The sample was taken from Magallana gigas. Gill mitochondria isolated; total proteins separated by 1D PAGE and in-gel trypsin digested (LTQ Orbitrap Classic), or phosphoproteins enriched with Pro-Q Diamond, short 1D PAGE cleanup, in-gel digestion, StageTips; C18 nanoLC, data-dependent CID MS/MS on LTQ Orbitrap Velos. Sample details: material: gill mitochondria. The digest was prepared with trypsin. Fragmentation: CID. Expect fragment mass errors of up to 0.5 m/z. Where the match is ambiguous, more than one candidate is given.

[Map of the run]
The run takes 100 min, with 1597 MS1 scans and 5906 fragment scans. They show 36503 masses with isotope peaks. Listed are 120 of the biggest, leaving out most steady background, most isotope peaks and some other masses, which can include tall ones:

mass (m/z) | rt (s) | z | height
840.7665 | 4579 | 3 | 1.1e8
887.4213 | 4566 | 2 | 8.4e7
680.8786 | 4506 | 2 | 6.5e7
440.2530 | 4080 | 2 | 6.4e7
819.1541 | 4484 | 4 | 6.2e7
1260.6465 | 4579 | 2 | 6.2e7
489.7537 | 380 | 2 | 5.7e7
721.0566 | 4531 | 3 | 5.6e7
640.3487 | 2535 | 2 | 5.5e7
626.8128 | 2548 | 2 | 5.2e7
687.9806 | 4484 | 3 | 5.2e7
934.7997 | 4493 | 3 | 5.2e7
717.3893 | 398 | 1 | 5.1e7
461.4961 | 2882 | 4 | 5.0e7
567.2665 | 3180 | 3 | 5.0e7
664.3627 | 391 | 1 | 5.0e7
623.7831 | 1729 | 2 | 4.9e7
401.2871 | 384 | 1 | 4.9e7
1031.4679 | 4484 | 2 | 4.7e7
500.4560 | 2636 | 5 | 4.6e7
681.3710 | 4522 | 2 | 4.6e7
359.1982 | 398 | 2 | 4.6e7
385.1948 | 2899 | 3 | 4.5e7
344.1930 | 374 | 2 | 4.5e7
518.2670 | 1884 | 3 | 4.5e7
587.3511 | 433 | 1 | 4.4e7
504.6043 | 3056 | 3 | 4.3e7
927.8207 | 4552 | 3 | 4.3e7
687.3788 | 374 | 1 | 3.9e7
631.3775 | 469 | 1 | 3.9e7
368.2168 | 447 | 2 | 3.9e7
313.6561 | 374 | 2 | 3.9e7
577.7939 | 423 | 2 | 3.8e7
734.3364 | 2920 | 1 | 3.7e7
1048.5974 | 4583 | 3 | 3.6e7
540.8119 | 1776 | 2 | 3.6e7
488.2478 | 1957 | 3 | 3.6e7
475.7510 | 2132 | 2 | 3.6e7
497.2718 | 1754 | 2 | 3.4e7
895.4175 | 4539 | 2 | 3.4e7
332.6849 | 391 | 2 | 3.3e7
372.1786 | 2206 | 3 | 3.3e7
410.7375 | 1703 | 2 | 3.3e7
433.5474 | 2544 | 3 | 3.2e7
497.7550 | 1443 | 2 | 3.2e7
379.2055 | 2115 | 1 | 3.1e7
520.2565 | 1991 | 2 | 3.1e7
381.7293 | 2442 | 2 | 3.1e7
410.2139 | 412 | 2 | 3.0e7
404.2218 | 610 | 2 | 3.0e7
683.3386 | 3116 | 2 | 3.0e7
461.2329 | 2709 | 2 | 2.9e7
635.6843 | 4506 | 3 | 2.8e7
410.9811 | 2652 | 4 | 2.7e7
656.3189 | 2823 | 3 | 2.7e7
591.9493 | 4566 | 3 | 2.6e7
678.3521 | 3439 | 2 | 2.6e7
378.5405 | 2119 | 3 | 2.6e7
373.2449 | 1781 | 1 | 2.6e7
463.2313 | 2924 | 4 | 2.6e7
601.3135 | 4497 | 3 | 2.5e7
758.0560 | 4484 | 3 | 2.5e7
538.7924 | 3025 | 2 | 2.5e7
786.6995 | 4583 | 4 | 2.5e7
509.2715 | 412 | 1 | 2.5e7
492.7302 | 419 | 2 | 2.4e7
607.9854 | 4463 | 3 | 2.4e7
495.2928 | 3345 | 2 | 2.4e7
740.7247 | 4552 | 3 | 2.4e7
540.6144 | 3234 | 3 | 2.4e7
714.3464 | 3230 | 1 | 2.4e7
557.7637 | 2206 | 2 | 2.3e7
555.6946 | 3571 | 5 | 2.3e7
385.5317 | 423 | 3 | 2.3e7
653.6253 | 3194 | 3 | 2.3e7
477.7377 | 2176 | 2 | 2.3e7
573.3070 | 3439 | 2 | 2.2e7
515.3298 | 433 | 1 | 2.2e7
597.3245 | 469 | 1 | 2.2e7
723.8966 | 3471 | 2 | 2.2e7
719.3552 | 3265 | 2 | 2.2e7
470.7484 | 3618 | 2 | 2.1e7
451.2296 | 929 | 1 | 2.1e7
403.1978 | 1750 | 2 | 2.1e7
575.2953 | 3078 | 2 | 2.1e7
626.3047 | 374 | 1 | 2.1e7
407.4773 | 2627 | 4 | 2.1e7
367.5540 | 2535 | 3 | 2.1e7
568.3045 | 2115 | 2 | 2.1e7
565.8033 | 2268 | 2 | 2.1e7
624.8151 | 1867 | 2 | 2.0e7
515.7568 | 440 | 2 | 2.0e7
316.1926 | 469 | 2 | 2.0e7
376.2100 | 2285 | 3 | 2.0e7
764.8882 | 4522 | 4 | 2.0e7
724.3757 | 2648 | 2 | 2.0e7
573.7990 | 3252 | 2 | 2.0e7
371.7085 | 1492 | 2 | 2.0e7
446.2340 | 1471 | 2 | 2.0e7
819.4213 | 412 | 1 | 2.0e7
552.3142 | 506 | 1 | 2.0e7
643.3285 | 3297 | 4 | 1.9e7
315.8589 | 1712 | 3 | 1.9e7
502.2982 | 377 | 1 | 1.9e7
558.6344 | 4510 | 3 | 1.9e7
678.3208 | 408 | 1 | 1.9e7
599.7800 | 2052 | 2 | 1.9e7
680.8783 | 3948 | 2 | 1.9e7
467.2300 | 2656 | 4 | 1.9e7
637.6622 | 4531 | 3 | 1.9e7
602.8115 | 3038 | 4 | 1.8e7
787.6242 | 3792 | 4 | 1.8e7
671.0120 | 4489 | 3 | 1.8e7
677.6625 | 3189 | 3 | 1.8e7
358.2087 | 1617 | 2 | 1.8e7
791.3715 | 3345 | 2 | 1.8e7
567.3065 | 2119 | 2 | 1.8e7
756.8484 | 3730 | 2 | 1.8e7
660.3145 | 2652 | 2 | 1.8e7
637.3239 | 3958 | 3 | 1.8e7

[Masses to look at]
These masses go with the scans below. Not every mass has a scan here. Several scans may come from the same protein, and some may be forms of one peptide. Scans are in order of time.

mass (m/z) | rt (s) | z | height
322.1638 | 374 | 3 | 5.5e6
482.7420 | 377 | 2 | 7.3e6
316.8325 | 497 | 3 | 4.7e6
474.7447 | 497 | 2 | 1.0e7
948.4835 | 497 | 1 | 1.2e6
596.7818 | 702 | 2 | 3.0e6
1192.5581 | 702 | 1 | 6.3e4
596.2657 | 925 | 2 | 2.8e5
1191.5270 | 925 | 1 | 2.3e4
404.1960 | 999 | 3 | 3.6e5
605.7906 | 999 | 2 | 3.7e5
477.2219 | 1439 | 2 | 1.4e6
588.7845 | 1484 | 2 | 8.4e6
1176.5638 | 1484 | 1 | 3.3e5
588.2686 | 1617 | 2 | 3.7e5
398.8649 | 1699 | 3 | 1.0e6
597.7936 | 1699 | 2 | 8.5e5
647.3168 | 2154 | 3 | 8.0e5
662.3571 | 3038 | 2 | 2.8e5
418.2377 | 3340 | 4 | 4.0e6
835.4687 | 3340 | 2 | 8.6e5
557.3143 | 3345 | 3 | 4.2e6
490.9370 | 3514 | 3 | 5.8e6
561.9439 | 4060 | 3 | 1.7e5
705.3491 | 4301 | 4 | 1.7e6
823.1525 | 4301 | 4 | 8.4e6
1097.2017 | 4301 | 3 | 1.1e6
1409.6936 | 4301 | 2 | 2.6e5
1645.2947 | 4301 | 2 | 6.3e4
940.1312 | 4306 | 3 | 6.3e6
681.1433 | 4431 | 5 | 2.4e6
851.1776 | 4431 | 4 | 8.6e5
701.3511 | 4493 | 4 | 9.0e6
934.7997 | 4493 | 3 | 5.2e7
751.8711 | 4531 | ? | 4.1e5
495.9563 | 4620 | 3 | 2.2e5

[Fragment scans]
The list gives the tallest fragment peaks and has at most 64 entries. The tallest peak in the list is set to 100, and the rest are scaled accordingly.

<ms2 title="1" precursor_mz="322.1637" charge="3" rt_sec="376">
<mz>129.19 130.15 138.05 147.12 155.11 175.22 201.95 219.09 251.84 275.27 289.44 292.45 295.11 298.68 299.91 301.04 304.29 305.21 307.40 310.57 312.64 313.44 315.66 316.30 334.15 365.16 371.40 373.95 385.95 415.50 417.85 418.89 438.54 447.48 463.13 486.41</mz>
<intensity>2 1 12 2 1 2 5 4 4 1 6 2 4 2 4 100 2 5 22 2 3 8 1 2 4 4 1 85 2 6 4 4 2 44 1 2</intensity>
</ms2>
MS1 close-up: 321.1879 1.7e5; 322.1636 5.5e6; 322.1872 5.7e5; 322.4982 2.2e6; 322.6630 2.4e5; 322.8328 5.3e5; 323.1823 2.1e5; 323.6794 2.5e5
Possible sequences:
1. AM[+15.9949]DENLKK (99%)
Source protein: Plasminogen receptor (KT) (A0A8W8L3S3, Magallana gigas)
Annotation:
373.95 → y6^2+
447.48 → y7^2+
307.40 → y5-H2O^2+
138.05 → y2^2+
251.84 → y4^2+
219.09 → b2
334.15 → b3
147.12 → y1

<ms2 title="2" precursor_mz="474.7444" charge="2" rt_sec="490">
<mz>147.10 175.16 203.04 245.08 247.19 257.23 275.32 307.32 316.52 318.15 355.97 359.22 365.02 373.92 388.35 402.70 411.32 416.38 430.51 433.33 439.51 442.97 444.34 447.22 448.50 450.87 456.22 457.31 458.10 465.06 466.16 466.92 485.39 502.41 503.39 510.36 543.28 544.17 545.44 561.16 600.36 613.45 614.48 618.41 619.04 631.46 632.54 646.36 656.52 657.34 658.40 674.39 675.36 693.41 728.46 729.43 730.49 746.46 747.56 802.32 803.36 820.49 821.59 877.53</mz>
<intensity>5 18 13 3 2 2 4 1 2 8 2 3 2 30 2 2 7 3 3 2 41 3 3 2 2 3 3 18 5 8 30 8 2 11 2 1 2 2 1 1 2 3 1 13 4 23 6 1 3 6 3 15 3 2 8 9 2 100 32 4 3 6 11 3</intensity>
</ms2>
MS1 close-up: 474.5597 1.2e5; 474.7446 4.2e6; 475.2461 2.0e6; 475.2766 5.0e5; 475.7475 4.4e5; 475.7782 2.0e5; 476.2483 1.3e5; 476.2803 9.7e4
Against scan 1, the neutral mass is about 16.00 Da lighter. The peaks in common include scan 1's y1 and y6^2+. Moved by the same mass, divided by the ion's charge: that scan's b2 to 203.04, b3 to 318.15, y7^2+ to 439.51.
Possible sequences:
1. AMDENLKK (99%)
Source protein: Plasminogen receptor (KT) (A0A8W8L3S3, Magallana gigas)
Annotation:
746.46 → y6
439.51 → y7^2+
747.56 → y6 isotope
466.16 → prec-H2O^2+
373.92 → y6^2+
631.46 → y5
175.16 → a2
674.39 → b6
203.04 → b2
502.41 → y4
729.43 → y6-NH3
318.15 → b3
728.46 → y6-H2O
632.54 → y5 isotope
657.34 → b6-NH3
147.10 → y1
802.32 → b7
275.32 → y2
613.45 → y5-H2O
675.36 → b6 isotope
803.36 → b7 isotope
877.53 → y7
658.40 → b6-NH3 isotope
543.28 → b5-H2O
447.22 → b4
388.35 → y3
503.39 → y4 isotope
730.49 → y6-NH3 isotope

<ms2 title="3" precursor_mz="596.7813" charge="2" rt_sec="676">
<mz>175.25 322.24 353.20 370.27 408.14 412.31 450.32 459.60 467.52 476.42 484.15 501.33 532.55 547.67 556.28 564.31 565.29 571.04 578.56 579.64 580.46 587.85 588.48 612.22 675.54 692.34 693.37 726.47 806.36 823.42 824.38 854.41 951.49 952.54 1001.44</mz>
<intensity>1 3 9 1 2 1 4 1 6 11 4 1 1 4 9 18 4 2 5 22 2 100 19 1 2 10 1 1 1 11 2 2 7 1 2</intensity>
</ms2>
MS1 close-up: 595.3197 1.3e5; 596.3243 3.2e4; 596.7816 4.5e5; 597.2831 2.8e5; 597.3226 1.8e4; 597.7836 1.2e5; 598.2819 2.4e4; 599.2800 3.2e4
Possible sequences:
1. QIQMQNQM[+15.9949]R (99%)
Source protein: Plasminogen receptor (KT) (A0A8W8L3S3, Magallana gigas)
Annotation:
587.85 → prec-H2O^2+
564.31 → y4
823.42 → y6
476.42 → y7^2+
692.34 → y5
353.20 → b3-NH3
951.49 → y7
565.29 → y4 isotope
450.32 → y3
484.15 → b4-NH3
322.24 → y2
824.38 → y6 isotope
370.27 → b3
501.33 → b4
693.37 → y5 isotope
952.54 → y7 isotope

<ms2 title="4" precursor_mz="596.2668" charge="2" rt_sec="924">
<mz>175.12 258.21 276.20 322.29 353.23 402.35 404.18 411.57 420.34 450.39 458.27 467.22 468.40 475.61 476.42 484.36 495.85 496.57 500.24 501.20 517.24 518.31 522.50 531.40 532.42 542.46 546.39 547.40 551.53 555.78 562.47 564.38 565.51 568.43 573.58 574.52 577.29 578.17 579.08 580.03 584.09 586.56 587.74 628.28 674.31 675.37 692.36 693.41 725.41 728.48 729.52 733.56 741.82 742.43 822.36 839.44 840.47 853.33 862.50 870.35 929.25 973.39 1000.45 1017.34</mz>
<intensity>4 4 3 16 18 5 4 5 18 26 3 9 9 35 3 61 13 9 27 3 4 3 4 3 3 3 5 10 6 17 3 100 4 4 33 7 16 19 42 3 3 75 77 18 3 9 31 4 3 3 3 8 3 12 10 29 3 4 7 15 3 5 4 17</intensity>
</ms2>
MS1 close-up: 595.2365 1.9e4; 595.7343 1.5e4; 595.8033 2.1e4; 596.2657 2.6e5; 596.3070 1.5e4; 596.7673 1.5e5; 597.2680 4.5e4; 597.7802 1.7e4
Against scan 3, the neutral mass is about 1.03 Da lighter. Shared peaks include scan 3's y2, y3, y4 and y5.
Possible sequences:
1. [-17.0265]-QIQM[+15.9949]QNQM[+15.9949]R (99%)
Source protein: Plasminogen receptor (KT) (A0A8W8L3S3, Magallana gigas)
Annotation:
564.38 → y4
587.74 → prec-H2O^2+
484.36 → y7^2+
692.36 → y5
839.44 → y6
500.24 → b4
450.39 → y3
353.23 → b3
628.28 → b5
420.34 → y6^2+
1017.34 → b8
322.29 → y2
870.35 → b7
742.43 → b6
547.40 → y4-NH3
822.36 → y6-NH3
675.37 → y5-NH3
693.41 → y5 isotope
565.51 → y4 isotope
853.33 → b7-NH3
1000.45 → b8-NH3
175.12 → y1
840.47 → y6 isotope
725.41 → b6-NH3
501.20 → b4 isotope
674.31 → y5-H2O

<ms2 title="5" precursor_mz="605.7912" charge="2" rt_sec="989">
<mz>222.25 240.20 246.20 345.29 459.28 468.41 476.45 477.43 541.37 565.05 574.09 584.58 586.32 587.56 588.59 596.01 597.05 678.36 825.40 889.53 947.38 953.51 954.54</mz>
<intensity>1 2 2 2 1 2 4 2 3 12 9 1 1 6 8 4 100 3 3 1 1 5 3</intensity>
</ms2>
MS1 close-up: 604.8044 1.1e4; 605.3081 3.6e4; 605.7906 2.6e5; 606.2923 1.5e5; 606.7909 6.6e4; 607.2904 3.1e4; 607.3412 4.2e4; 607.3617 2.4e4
Possible sequences:
1. EKQM[+15.9949]AMMVAR (95%)
2. EKQMAM[+15.9949]MVAR (5%)
Same sequence; the site is what is uncertain.
Source protein: Plasminogen receptor (KT) (A0A8W8L3S3, Magallana gigas)
Annotation (best match):
597.05 → prec-H2O^2+
953.51 → y8
476.45 → y4
541.37 → y9^2+
825.40 → y7
678.36 → y6
954.54 → y8 isotope
246.20 → y2
240.20 → b2-H2O
345.29 → y3
459.28 → y4-NH3
586.32 → b5-H2O

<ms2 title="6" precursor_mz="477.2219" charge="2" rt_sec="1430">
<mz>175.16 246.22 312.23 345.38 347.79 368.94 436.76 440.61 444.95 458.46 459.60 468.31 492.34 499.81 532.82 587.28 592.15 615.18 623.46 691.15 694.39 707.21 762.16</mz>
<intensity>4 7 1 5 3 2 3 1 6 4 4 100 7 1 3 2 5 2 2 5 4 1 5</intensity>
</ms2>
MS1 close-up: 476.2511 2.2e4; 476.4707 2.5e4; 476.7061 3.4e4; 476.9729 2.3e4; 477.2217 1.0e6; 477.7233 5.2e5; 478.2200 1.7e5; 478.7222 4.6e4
Possible sequences:
1. QMAMM[+15.9949]VAR (80%)
2. QMAM[+15.9949]MVAR (15%)
Same sequence; the site is what is uncertain.
Source protein: Plasminogen receptor (KT) (A0A8W8L3S3, Magallana gigas)
Annotation (best match):
468.31 → prec-H2O^2+
492.34 → y4
246.22 → y2
345.38 → y3
694.39 → y6
175.16 → y1
347.79 → y6^2+
623.46 → y5

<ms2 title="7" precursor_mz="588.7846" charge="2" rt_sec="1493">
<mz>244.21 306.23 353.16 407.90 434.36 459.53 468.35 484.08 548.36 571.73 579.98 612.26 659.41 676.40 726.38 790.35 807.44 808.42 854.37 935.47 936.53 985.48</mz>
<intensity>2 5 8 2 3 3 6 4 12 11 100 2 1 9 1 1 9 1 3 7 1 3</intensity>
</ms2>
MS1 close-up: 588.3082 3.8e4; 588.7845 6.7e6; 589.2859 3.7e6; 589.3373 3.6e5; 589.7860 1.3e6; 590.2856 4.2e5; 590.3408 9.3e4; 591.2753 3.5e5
Compared with scan 3, the neutral mass is about 15.99 Da lighter. Shifted by that mass: scan 3's y2 to 306.23, y3 to 434.36, y4 to 548.36, y5 to 676.40, y6 to 807.44.
Possible sequences:
1. QIQMQNQMR (99%)
Source protein: Plasminogen receptor (KT) (A0A8W8L3S3, Magallana gigas)
Annotation:
579.98 → prec-H2O^2+
548.36 → y4
676.40 → y5
807.44 → y6
353.16 → b3-NH3
935.47 → y7
468.35 → y7^2+
306.23 → y2
854.37 → b7-NH3
434.36 → y3
985.48 → b8-NH3
726.38 → b6-NH3
808.42 → y6 isotope
790.35 → y6-NH3
659.41 → y5-NH3
936.53 → y7 isotope

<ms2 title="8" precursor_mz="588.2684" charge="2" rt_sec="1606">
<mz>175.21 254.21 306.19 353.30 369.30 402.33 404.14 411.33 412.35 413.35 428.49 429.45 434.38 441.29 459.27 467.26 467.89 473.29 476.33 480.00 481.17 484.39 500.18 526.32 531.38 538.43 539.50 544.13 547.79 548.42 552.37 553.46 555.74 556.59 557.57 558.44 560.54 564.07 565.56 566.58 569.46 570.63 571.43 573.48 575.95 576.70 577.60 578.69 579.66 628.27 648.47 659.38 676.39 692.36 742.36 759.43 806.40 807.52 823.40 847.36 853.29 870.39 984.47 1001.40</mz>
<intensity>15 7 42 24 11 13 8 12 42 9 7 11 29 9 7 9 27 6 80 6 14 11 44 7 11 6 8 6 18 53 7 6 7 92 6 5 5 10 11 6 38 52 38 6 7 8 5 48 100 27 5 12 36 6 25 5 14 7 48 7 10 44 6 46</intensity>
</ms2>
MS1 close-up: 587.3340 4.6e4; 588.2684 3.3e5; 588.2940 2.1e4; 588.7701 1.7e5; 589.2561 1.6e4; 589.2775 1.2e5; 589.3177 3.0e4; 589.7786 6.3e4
Compared with scan 4, this peptide measures about 16.00 Da lighter. Shared peaks include scan 4's b3, b4, b5, b6, b7 and y1. Moved by the same mass: that scan's b8 to 1001.40, y2 to 306.19, y3 to 434.38, y4 to 548.42, y5 to 676.39.
Possible sequences:
1. [-17.0265]-QIQM[+15.9949]QNQMR (99%)
Source protein: Plasminogen receptor (KT) (A0A8W8L3S3, Magallana gigas)
Annotation:
579.66 → prec-H2O^2+
476.33 → y7^2+
548.42 → y4
823.40 → y6
1001.40 → b8
870.39 → b7
500.18 → b4
306.19 → y2
412.35 → y6^2+
676.39 → y5
434.38 → y3
628.27 → b5
742.36 → b6
353.30 → b3
175.21 → y1
806.40 → y6-NH3
659.38 → y5-NH3
853.29 → b7-NH3
807.52 → y6-NH3 isotope
984.47 → b8-NH3

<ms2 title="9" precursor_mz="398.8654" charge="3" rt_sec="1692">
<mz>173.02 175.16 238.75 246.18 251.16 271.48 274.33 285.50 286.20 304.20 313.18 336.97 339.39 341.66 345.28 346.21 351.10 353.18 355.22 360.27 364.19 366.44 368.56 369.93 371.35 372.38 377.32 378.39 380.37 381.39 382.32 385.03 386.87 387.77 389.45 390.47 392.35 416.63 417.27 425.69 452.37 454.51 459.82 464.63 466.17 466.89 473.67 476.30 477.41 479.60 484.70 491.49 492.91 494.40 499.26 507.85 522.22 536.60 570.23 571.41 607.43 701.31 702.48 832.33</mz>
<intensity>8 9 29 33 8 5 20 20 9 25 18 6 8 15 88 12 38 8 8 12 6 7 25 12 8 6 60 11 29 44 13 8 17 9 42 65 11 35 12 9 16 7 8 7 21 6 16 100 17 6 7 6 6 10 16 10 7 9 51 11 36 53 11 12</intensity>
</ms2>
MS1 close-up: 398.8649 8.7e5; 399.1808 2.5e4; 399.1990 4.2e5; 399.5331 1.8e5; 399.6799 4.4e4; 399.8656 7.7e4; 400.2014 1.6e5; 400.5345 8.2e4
Compared with scan 5, this peptide measures about 15.99 Da lighter. Shared peaks include that scan's y2, y3 and y4.
Possible sequences:
1. EKQMAMMVAR (99%)
Source protein: Plasminogen receptor (KT) (A0A8W8L3S3, Magallana gigas)
Annotation:
476.30 → y4
345.28 → y3
607.43 → y5
246.18 → y2
238.75 → y4^2+
304.20 → y5^2+
477.41 → y4 isotope
499.26 → b4-H2O
360.27 → b6^2+
425.69 → b7^2+
175.16 → y1

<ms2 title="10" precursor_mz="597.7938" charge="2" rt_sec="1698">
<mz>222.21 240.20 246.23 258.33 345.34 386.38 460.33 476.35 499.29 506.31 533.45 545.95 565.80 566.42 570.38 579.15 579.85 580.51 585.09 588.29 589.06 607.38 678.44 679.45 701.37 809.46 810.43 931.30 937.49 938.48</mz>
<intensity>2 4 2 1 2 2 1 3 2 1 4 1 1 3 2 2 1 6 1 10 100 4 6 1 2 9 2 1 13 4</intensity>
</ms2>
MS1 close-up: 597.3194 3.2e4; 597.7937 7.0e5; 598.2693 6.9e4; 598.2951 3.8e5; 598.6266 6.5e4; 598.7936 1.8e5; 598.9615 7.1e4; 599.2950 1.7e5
The same neutral mass as scan 9, at another charge and at about the same time. Recurring here: scan 9's y2, y3, y4 and y5.
Possible sequences:
1. EKQMAMMVAR (99%)
Source protein: Plasminogen receptor (KT) (A0A8W8L3S3, Magallana gigas)
Annotation:
589.06 → prec-H2O^2+
937.49 → y8
588.29 → b5
809.46 → y7
678.44 → y6
607.38 → y5
240.20 → b2-H2O
533.45 → y9^2+
938.48 → y8 isotope
476.35 → y4
386.38 → b3
570.38 → b5-H2O
810.43 → y7 isotope
246.23 → y2
345.34 → y3
701.37 → b6-H2O
679.45 → y6 isotope

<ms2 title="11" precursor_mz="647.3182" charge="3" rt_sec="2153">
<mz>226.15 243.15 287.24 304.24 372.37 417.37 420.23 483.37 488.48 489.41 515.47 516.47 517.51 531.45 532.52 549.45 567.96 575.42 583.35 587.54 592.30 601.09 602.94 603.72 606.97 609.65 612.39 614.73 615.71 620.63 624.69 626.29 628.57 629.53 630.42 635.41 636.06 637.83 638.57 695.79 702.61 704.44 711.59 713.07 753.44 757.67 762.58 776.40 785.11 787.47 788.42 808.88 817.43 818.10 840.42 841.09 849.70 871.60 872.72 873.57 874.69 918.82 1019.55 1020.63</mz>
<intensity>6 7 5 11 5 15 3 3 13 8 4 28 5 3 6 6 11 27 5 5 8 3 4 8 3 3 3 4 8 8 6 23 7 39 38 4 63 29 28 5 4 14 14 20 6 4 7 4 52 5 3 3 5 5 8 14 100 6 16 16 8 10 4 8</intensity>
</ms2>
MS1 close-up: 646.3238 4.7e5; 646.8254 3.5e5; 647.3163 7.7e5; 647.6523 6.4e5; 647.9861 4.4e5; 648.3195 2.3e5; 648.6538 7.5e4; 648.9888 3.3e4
Possible sequences:
1. NQEFM[+15.9949]KQM[+15.9949]NQIVLER (99%)
Source protein: Plasminogen receptor (KT) (A0A8W8L3S3, Magallana gigas)
Annotation:
849.70 → y13^2+
785.11 → y12^2+
629.53 → y5
637.83 → y10^2+
516.47 → y4
713.07 → b11^2+
417.37 → y3
711.59 → y11^2+
304.24 → y2
592.30 → b9^2+
243.15 → b2
762.58 → b12^2+
871.60 → y7
226.15 → b2-NH3
372.37 → b3
287.24 → y2-NH3
517.51 → y4 isotope
757.67 → y6

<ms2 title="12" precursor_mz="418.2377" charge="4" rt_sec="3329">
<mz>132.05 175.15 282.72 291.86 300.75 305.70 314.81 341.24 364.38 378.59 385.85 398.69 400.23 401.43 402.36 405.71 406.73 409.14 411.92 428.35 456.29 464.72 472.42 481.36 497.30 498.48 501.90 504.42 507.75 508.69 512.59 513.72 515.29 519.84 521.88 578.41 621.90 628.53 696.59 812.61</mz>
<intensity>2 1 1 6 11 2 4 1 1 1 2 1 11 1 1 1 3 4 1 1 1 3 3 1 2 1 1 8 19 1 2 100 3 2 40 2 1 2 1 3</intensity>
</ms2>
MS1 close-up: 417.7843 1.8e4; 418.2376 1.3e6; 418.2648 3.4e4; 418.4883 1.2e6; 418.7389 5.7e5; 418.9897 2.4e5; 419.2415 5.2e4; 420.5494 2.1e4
Possible sequences:
1. AKLDSIVNKGHDIFL (99%)
Source protein: Plasminogen receptor (KT) (A0A8W8L3S3, Magallana gigas)
Annotation:
513.72 → b10^2+ or b14^3+
521.88 → y9^2+
507.75 → b14-H2O^3+ or y4
400.23 → a4
314.81 → b6^2+
515.29 → b5
464.72 → b13^3+
472.42 → y8^2+
812.61 → y7-NH3

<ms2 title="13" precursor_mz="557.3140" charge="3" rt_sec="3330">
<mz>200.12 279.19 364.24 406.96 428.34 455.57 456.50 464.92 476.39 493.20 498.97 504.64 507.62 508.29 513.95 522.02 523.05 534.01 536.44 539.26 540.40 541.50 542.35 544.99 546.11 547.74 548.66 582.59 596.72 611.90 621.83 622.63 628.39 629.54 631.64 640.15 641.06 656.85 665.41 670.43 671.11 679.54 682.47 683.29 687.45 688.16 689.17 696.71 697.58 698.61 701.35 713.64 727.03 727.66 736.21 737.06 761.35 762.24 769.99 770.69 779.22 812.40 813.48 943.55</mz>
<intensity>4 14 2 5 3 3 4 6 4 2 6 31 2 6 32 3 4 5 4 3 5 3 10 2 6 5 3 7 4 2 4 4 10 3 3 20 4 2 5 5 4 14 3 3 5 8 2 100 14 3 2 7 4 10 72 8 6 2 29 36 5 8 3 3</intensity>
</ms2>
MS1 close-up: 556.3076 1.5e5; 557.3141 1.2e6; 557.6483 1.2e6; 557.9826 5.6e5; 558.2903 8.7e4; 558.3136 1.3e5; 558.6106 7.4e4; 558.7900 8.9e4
Possible sequences:
1. AKLDSIVNKGHDIFL (99%)
Source protein: Plasminogen receptor (KT) (A0A8W8L3S3, Magallana gigas)
Annotation:
696.71 → b13^2+
736.21 → y13^2+
513.95 → b10^2+ or b14^3+
769.99 → b14^2+
640.15 → b12^2+
279.19 → y2
679.54 → y12^2+
628.39 → b6
812.40 → y7-NH3
621.83 → y11^2+
200.12 → b2
629.54 → b6 isotope
813.48 → y7-NH3 isotope
943.55 → y8
428.34 → b4
701.35 → y6
364.24 → b7^2+

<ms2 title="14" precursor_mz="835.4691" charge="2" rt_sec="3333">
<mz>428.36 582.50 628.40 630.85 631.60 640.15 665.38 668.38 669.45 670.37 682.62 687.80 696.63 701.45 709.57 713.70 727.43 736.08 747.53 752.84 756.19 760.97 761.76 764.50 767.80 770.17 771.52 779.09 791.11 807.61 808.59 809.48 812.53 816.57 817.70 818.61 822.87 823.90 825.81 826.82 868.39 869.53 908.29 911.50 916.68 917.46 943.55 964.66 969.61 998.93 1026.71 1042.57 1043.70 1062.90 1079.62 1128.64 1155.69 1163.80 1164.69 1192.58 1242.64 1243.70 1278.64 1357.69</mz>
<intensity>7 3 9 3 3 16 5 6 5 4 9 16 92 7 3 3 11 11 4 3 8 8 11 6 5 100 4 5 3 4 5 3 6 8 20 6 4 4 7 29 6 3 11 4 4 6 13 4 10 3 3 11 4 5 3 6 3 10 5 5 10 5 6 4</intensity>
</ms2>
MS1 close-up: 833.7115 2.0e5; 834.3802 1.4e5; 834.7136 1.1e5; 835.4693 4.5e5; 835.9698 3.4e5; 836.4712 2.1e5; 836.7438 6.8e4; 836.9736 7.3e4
The same neutral mass as scan 13, in a different charge state and at about the same time. Shared peaks include that scan's b4, b6, b12^2+, b13^2+, b14^2+, y6, y8 and y13^2+.
Possible sequences:
1. AKLDSIVNKGHDIFL (99%)
Source protein: Plasminogen receptor (KT) (A0A8W8L3S3, Magallana gigas)
Annotation:
770.17 → b14^2+
696.63 → b13^2+
826.82 → prec-H2O^2+
640.15 → b12^2+
943.55 → y8
727.43 → b7
1042.57 → y9
736.08 → y13^2+
1242.64 → y11
1163.80 → b11
969.61 → b9
628.40 → b6
428.36 → b4
701.45 → y6
1278.64 → b12
812.53 → y7-NH3
1243.70 → y11 isotope
1164.69 → b11 isotope
1043.70 → y9 isotope
1357.69 → y12
1026.71 → b10
1155.69 → y10

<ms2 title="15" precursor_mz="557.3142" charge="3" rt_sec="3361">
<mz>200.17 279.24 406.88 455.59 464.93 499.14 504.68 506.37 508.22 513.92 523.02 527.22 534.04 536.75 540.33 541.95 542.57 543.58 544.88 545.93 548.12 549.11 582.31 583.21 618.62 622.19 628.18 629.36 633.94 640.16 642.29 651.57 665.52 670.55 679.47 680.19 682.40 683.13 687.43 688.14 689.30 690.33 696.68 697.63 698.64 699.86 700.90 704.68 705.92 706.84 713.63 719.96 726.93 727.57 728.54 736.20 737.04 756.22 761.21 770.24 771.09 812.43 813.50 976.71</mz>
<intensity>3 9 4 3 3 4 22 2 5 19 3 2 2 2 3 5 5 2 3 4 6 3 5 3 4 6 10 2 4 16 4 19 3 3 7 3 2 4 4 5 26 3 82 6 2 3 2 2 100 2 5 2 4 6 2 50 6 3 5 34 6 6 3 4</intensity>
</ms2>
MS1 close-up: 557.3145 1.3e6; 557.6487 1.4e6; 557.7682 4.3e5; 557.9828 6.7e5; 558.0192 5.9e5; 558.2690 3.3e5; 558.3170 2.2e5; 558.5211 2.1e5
Same precursor as scan 13. Shared peaks include that scan's b2, b6, b12^2+, b13^2+, b14^2+, y2, y12^2+ and y13^2+.
Possible sequences:
1. AKLDSIVNKGHDIFL (99%)
Source protein: Plasminogen receptor (KT) (A0A8W8L3S3, Magallana gigas)
Annotation:
696.68 → b13^2+
736.20 → y13^2+
770.24 → b14^2+
504.68 → b10-H2O^2+
513.92 → b10^2+ or b14^3+
640.16 → b12^2+
628.18 → b6
279.24 → y2
679.47 → y12^2+
727.57 → b7
200.17 → b2
629.36 → b6 isotope
728.54 → b7 isotope

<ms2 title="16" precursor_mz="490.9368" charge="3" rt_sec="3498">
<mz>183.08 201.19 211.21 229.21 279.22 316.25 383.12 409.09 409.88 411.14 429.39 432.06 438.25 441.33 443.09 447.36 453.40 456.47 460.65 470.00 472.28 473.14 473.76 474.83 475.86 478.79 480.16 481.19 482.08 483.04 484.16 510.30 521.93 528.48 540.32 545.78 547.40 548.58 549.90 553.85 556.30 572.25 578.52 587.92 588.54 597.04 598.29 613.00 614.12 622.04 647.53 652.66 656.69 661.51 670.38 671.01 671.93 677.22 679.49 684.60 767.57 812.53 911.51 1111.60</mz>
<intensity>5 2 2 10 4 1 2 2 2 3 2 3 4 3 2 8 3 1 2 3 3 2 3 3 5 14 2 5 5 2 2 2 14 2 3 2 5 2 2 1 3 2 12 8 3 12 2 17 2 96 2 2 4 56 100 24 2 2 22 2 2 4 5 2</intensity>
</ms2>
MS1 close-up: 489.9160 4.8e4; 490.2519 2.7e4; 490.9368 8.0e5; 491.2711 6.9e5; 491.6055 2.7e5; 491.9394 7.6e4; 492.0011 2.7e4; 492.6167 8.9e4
Against scan 13, the neutral mass is about 199.13 Da lighter. The peaks in common include scan 13's y2, y11^2+ and y12^2+. Moved by the same mass, divided by the ion's charge: scan 13's b4 to 229.21 (b2 here), b12^2+ to 540.32 (b10^2+ here), b13^2+ to 597.04 (b11^2+ here), b14^2+ to 670.38 (b12^2+ here).
Possible sequences:
1. LDSIVNKGHDIFL (99%)
Source protein: Plasminogen receptor (KT) (A0A8W8L3S3, Magallana gigas)
Annotation:
670.38 → b12^2+
622.04 → y11^2+
661.51 → b12-H2O^2+
679.49 → y12^2+
613.00 → y11-H2O^2+
521.93 → y9^2+
597.04 → b11^2+
578.52 → y10^2+
229.21 → b2
447.36 → b12^3+ or y12-H2O^3+
587.92 → b11-H2O^2+
279.22 → y2
472.28 → y8^2+
540.32 → b10^2+
411.14 → b4-H2O
510.30 → b5-H2O
211.21 → b2-H2O

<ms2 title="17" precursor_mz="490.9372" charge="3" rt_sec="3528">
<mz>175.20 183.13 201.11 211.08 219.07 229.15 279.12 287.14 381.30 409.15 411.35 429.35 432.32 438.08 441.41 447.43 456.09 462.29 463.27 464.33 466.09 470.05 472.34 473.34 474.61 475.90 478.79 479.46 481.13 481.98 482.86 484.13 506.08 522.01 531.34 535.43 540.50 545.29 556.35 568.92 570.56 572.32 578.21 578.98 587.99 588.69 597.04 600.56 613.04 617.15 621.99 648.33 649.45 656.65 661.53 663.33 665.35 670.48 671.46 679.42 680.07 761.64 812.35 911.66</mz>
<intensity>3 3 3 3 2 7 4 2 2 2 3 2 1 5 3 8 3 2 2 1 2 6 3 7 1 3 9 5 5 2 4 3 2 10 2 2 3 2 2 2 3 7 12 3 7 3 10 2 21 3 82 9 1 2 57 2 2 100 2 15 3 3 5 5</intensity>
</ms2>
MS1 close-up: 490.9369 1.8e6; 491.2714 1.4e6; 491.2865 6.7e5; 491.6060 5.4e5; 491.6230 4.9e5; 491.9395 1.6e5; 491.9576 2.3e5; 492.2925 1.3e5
The same precursor as scan 16. Shared peaks include that scan's b11^2+, b12^2+, y2, y8^2+, y9^2+, y10^2+, y11^2+ and y12^2+.
Possible sequences:
1. LDSIVNKGHDIFL (99%)
Source protein: Plasminogen receptor (KT) (A0A8W8L3S3, Magallana gigas)
Annotation:
670.48 → b12^2+
621.99 → y11^2+
661.53 → b12-H2O^2+
613.04 → y11-H2O^2+
679.42 → y12^2+
578.21 → y10^2+
597.04 → b11^2+
522.01 → y9^2+
447.43 → b12^3+ or y12-H2O^3+
229.15 → b2
279.12 → y2
482.86 → b9^2+
472.34 → y8^2+
211.08 → b2-H2O
540.50 → b10^2+
201.11 → a2

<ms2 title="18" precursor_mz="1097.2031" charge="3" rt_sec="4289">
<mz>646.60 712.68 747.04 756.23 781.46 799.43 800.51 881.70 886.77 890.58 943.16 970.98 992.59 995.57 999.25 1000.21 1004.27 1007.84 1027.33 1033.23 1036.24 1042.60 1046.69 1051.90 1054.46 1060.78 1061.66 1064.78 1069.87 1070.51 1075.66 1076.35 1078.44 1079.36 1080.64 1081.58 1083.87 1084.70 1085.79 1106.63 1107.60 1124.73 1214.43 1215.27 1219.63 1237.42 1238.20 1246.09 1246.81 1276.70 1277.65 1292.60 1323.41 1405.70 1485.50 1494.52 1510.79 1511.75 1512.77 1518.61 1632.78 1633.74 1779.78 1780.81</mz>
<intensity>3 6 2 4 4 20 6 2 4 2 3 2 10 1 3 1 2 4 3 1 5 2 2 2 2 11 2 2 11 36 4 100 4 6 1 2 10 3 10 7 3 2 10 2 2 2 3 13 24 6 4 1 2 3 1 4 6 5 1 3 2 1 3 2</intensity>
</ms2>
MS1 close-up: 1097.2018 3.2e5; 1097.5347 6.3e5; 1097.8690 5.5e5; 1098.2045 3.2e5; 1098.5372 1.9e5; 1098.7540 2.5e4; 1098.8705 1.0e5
Possible sequences:
1. EADRVLDNESYLLNM[+15.9949]PHGLPSFETIEAGR (90%)
Source protein: Plasminogen receptor (KT) (A0A8W8L3S3, Magallana gigas)
Annotation:
799.43 → b7
1246.09 → y22^2+
1083.87 → b19-H2O^2+
992.59 → y9-NH3 or y26^3+
1106.63 → y10
1276.70 → y12
800.51 → b7 isotope
1510.79 → y14
1036.24 → b18^2+
1511.75 → y14 isotope
1494.52 → b26^2+
781.46 → b7-H2O
756.23 → y14^2+
1277.65 → y12 isotope
1007.84 → b17^2+
886.77 → y16^2+
1107.60 → y10 isotope
1518.61 → b13
1405.70 → b12
943.16 → y17^2+
1779.78 → b15
1219.63 → y11
747.04 → y14-H2O^2+
1632.78 → b14
1780.81 → b15 isotope
1633.74 → b14 isotope

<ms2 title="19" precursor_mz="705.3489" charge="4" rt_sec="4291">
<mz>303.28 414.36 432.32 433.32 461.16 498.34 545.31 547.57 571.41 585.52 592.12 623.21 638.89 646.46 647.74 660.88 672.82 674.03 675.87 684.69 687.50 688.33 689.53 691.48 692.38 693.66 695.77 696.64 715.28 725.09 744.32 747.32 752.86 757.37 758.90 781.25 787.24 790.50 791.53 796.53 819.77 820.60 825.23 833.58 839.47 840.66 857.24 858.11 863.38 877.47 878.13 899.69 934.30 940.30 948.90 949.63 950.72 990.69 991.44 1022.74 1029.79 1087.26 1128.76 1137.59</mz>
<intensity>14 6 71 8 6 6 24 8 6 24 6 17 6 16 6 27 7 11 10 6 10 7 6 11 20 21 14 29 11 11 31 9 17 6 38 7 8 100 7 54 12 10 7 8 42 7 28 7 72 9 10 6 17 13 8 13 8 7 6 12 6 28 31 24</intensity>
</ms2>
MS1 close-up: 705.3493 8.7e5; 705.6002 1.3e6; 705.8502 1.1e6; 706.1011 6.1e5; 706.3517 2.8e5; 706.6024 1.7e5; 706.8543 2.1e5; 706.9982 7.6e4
Possible sequences:
1. VLDNESYLLNM[+15.9949]PHGLPSFETIEAGR (90%)
Source protein: Plasminogen receptor (KT) (A0A8W8L3S3, Magallana gigas)
Annotation:
432.32 → y4
1128.76 → b20-H2O^2+
1087.26 → b19^2+
857.24 → b15^2+
545.31 → y5
1137.59 → b20^2+
646.46 → y6
303.28 → y3
1022.74 → b18^2+
877.47 → y16-H2O^2+
433.32 → y4 isotope
990.69 → y18-H2O^2+
571.41 → b5
638.89 → y12^2+
757.37 → y7-H2O

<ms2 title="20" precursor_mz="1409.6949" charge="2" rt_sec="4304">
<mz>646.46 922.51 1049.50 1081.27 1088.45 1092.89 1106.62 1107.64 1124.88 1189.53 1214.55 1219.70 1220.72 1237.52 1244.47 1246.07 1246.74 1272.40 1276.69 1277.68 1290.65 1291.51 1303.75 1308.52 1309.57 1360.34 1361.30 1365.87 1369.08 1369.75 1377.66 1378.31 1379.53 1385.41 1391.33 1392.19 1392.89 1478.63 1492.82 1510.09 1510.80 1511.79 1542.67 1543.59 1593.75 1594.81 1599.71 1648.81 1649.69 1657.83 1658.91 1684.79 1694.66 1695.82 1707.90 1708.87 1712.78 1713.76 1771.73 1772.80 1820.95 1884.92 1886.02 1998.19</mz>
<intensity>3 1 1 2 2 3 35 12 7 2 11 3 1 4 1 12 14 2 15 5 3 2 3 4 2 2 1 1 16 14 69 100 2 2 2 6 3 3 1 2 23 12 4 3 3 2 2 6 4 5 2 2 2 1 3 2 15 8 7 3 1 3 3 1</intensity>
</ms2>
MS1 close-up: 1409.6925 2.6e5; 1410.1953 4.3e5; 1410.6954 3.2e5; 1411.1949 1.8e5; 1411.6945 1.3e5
Compared with scan 18, this peptide measures about 471.21 Da lighter. Recurring here: scan 18's y10, y11, y12, y14 and y22^2+. Shifted by that mass: scan 18's b15 to 1308.52 (b11 here).
Possible sequences:
1. VLDNESYLLNM[+15.9949]PHGLPSFETIEAGR (99%)
Source protein: Plasminogen receptor (KT) (A0A8W8L3S3, Magallana gigas)
Annotation:
1377.66 → a12
1106.62 → y10
1510.80 → y14
1712.78 → b15
1276.69 → y12
1107.64 → y10 isotope
1511.79 → y14 isotope
1246.07 → y22^2+
1713.76 → b15 isotope
1771.73 → y16
1657.83 → y15
1277.68 → y12 isotope
1542.67 → b13
1308.52 → b11
1884.92 → y17
1219.70 → y11
1886.02 → y17 isotope
1543.59 → b13 isotope
1290.65 → b11-H2O
1772.80 → y16 isotope
1303.75 → y23^2+
646.46 → y6
1360.34 → y24^2+
1658.91 → y15 isotope
1684.79 → a15
1599.71 → b14
1309.57 → b11 isotope
1220.72 → y11 isotope
922.51 → y8

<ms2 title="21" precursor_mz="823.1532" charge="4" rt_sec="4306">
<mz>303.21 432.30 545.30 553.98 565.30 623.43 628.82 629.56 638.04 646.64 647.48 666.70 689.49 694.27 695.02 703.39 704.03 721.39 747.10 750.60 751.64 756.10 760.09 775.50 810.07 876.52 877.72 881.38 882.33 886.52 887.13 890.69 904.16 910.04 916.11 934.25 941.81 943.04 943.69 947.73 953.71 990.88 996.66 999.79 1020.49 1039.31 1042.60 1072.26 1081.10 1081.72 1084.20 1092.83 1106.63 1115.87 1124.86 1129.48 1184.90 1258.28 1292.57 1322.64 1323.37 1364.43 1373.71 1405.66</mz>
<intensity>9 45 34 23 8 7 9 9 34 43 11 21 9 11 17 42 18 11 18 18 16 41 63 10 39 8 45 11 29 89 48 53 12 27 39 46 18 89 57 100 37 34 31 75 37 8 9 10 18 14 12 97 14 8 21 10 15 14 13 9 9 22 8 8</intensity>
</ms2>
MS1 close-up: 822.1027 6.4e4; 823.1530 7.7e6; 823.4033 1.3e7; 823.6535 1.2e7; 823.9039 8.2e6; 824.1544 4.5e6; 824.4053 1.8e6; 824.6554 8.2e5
Same neutral mass as scan 18, in a different charge state and at about the same time. Recurring here: that scan's b12, y10, y14^2+, y16^2+ and y17^2+.
Possible sequences:
1. EADRVLDNESYLLNM[+15.9949]PHGLPSFETIEAGR (99%)
Source protein: Plasminogen receptor (KT) (A0A8W8L3S3, Magallana gigas)
Annotation:
1092.83 → b19^2+
943.04 → y17^2+
886.52 → y16^2+
999.79 → y18^2+
760.09 → b13^2+
890.69 → b15^2+
432.30 → y4
646.64 → y6
703.39 → b12^2+
756.10 → y14^2+
916.11 → b24^3+
953.71 → b25^3+
1020.49 → b27^3+
545.30 → y5
996.66 → b26^3+
882.33 → b23^3+ or b15-NH3^2+
553.98 → y10^2+
1364.43 → b24-H2O^2+
1124.86 → y20^2+
747.10 → y14-H2O^2+
1081.10 → y19^2+
1184.90 → b21^2+
1258.28 → b22^2+
1106.63 → y10
1292.57 → b11
647.48 → y6 isotope
721.39 → y19^3+
1072.26 → y19-H2O^2+
775.50 → y7
1129.48 → b10
303.21 → y3
1322.64 → b23^2+
1042.60 → b9
1405.66 → b12
1115.87 → y20-H2O^2+
1039.31 → b28^3+
565.30 → b10^2+

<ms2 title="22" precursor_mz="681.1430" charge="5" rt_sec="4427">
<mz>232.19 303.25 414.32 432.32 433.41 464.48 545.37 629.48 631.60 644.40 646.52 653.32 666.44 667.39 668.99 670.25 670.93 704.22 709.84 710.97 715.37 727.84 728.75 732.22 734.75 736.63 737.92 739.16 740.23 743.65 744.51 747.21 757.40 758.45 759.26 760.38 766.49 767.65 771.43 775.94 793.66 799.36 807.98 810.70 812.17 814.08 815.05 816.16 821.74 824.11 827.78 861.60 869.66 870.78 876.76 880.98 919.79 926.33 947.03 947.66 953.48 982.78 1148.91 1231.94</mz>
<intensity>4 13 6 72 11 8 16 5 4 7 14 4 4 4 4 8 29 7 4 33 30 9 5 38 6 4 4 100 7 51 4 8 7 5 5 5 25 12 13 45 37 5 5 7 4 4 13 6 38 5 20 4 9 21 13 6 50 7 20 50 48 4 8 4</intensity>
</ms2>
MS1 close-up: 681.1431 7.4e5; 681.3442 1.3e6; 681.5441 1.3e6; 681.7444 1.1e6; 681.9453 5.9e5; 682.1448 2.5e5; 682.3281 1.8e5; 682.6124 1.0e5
Against scan 21, this peptide measures about 112.09 Da heavier. Recurring here: that scan's y3, y4, y5 and y6. Moved by the same mass, divided by the ion's charge: that scan's b19^2+ to 1148.91 (b20^2+ here), b24^3+ to 953.48 (b25^3+ here).
Possible sequences:
1. KEADRVLDNESYLLNMPHGLPSFETIEAGR (98%)
Source protein: Plasminogen receptor (KT) (A0A8W8L3S3, Magallana gigas)
Annotation:
432.32 → y4
919.79 → b24^3+
953.48 → b25^3+
821.74 → y15^2+
710.97 → b12^2+
766.49 → b20^3+
827.78 → b22^3+
545.37 → y5
646.52 → y6
815.05 → b14-H2O^2+
876.76 → b23^3+
303.25 → y3
433.41 → y4 isotope
869.66 → y16-H2O^2+
1148.91 → b20^2+
464.48 → b8^2+
757.40 → y7-H2O
880.98 → b15^2+
414.32 → y4-H2O
824.11 → b14^2+
232.19 → y2

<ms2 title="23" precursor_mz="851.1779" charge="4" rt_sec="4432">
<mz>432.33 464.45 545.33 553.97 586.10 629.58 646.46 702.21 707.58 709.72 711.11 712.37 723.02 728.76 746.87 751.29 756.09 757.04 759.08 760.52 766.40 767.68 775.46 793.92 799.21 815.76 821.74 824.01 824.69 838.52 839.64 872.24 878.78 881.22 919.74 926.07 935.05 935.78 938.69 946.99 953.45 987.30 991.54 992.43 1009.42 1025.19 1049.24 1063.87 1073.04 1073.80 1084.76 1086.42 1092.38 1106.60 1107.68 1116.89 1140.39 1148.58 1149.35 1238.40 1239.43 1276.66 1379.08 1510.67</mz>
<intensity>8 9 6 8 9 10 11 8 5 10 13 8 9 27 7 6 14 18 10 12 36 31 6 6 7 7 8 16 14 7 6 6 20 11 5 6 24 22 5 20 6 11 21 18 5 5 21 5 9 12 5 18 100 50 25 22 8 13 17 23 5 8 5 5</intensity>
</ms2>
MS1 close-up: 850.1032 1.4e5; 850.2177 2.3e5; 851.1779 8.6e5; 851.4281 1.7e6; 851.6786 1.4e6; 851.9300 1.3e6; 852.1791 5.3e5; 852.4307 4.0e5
The same neutral mass as scan 22, in a different charge state and at about the same time. The peaks in common include scan 22's b12^2+, b14^2+, b15^2+, b20^2+, b20^3+, y4, y5 and y6.
Possible sequences:
1. KEADRVLDNESYLLNMPHGLPSFETIEAGR (99%)
Source protein: Plasminogen receptor (KT) (A0A8W8L3S3, Magallana gigas)
Annotation:
1092.38 → b19^2+
1106.60 → y10
766.40 → b20^3+
767.68 → b13^2+
1107.68 → y10 isotope
935.05 → y17^2+ or y25^3+
1238.40 → y22^2+
1116.89 → y20^2+
991.54 → y18^2+ or y9-H2O
1049.24 → y28^3+
878.78 → y16^2+
824.01 → b14^2+
756.09 → y14^2+
1148.58 → b20^2+
711.11 → b12^2+
881.22 → b15^2+
646.46 → y6
709.72 → b18^3+ or y19-H2O^3+
629.58 → b11^2+
1073.04 → y19^2+
464.45 → b8^2+
586.10 → b10^2+ or y16^3+
553.97 → y10^2+
432.33 → y4
1276.66 → y12
545.33 → y5
775.46 → y7
926.07 → y17-H2O^2+
1510.67 → y14
707.58 → y13^2+
1009.42 → y9

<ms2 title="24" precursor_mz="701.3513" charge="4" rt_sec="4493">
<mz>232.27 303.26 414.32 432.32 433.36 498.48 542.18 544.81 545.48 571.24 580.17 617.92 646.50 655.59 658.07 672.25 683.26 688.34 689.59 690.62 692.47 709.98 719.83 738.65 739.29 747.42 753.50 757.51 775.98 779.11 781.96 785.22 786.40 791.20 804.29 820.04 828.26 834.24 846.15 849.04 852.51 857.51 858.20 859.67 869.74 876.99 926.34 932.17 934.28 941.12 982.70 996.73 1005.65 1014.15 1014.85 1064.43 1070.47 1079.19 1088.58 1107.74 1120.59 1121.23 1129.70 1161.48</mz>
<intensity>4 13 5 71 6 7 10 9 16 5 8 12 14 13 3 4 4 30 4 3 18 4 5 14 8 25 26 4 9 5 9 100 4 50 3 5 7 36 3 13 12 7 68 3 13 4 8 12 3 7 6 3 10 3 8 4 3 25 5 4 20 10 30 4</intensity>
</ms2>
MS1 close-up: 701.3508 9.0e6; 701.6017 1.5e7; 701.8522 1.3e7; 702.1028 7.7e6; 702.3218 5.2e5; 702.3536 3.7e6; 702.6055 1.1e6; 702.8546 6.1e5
Compared with scan 19, the neutral mass is about 15.99 Da lighter. The peaks in common include that scan's b5, y3, y4, y5 and y6. Moved by the same mass, divided by the ion's charge: scan 19's b15^2+ to 849.04, b18^2+ to 1014.85, b19^2+ to 1079.19, b20^2+ to 1129.70.
Possible sequences:
1. VLDNESYLLNMPHGLPSFETIEAGR (99%)
Source protein: Plasminogen receptor (KT) (A0A8W8L3S3, Magallana gigas)
Annotation:
432.32 → y4
1129.70 → b20^2+
1079.19 → b19^2+
1120.59 → b20-H2O^2+
545.48 → y5
646.50 → y6
869.74 → y16-H2O^2+
849.04 → b15^2+
303.26 → y3
932.17 → b17-H2O^2+
1005.65 → b18-H2O^2+
1014.85 → b18^2+
941.12 → b17^2+
433.36 → y4 isotope
1088.58 → y10-H2O
571.24 → b5
232.27 → y2
757.51 → y7-H2O

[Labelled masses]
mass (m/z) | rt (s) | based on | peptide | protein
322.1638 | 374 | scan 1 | AM[+15.9949]DENLKK | Plasminogen receptor (KT) (A0A8W8L3S3)
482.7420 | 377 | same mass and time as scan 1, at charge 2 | AM[+15.9949]DENLKK | Plasminogen receptor (KT) (A0A8W8L3S3)
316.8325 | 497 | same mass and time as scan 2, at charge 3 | AMDENLKK | Plasminogen receptor (KT) (A0A8W8L3S3)
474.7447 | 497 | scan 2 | AMDENLKK | Plasminogen receptor (KT) (A0A8W8L3S3)
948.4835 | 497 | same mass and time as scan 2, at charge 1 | AMDENLKK | Plasminogen receptor (KT) (A0A8W8L3S3)
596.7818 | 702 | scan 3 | QIQMQNQM[+15.9949]R | Plasminogen receptor (KT) (A0A8W8L3S3)
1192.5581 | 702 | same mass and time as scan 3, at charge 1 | QIQMQNQM[+15.9949]R | Plasminogen receptor (KT) (A0A8W8L3S3)
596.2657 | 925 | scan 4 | [-17.0265]-QIQM[+15.9949]QNQM[+15.9949]R | Plasminogen receptor (KT) (A0A8W8L3S3)
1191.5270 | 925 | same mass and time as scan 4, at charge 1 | [-17.0265]-QIQM[+15.9949]QNQM[+15.9949]R | Plasminogen receptor (KT) (A0A8W8L3S3)
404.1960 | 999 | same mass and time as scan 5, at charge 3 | EKQM[+15.9949]AMMVAR (site uncertain) | Plasminogen receptor (KT) (A0A8W8L3S3)
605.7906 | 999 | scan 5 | EKQM[+15.9949]AMMVAR (site uncertain) | Plasminogen receptor (KT) (A0A8W8L3S3)
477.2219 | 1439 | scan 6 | QMAMM[+15.9949]VAR (site uncertain) | Plasminogen receptor (KT) (A0A8W8L3S3)
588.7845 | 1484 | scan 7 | QIQMQNQMR | Plasminogen receptor (KT) (A0A8W8L3S3)
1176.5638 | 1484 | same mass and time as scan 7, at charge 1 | QIQMQNQMR | Plasminogen receptor (KT) (A0A8W8L3S3)
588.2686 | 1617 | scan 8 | [-17.0265]-QIQM[+15.9949]QNQMR | Plasminogen receptor (KT) (A0A8W8L3S3)
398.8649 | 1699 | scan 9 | EKQMAMMVAR | Plasminogen receptor (KT) (A0A8W8L3S3)
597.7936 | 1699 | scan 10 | EKQMAMMVAR | Plasminogen receptor (KT) (A0A8W8L3S3)
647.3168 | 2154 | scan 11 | NQEFM[+15.9949]KQM[+15.9949]NQIVLER | Plasminogen receptor (KT) (A0A8W8L3S3)
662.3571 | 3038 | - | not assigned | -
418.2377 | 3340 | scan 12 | AKLDSIVNKGHDIFL | Plasminogen receptor (KT) (A0A8W8L3S3)
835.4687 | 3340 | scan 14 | AKLDSIVNKGHDIFL | Plasminogen receptor (KT) (A0A8W8L3S3)
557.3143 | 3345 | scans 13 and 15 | AKLDSIVNKGHDIFL | Plasminogen receptor (KT) (A0A8W8L3S3)
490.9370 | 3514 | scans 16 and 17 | LDSIVNKGHDIFL | Plasminogen receptor (KT) (A0A8W8L3S3)
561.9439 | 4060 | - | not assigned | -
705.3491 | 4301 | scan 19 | VLDNESYLLNM[+15.9949]PHGLPSFETIEAGR | Plasminogen receptor (KT) (A0A8W8L3S3)
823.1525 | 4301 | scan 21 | EADRVLDNESYLLNM[+15.9949]PHGLPSFETIEAGR | Plasminogen receptor (KT) (A0A8W8L3S3)
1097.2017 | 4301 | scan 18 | EADRVLDNESYLLNM[+15.9949]PHGLPSFETIEAGR | Plasminogen receptor (KT) (A0A8W8L3S3)
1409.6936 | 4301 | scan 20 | VLDNESYLLNM[+15.9949]PHGLPSFETIEAGR | Plasminogen receptor (KT) (A0A8W8L3S3)
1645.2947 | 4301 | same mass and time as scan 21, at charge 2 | EADRVLDNESYLLNM[+15.9949]PHGLPSFETIEAGR | Plasminogen receptor (KT) (A0A8W8L3S3)
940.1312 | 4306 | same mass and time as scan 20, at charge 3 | VLDNESYLLNM[+15.9949]PHGLPSFETIEAGR | Plasminogen receptor (KT) (A0A8W8L3S3)
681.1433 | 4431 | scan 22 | KEADRVLDNESYLLNMPHGLPSFETIEAGR | Plasminogen receptor (KT) (A0A8W8L3S3)
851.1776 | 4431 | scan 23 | KEADRVLDNESYLLNMPHGLPSFETIEAGR | Plasminogen receptor (KT) (A0A8W8L3S3)
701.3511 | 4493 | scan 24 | VLDNESYLLNMPHGLPSFETIEAGR | Plasminogen receptor (KT) (A0A8W8L3S3)
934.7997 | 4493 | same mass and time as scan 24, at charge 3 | VLDNESYLLNMPHGLPSFETIEAGR | Plasminogen receptor (KT) (A0A8W8L3S3)
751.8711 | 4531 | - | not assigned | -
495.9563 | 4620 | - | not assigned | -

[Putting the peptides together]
- Scans 1, 2, 3, 4, 5, 6, 7, 8, 9, 10, 11, 12, 13, 14, 15, 16, 17, 18, 19, 20, 21, 22, 23 and 24: 10 peptides of Plasminogen receptor (KT) (A0A8W8L3S3, Magallana gigas). These scans cover residues 59-100, 161-190 and 193-207 of its 207 residues.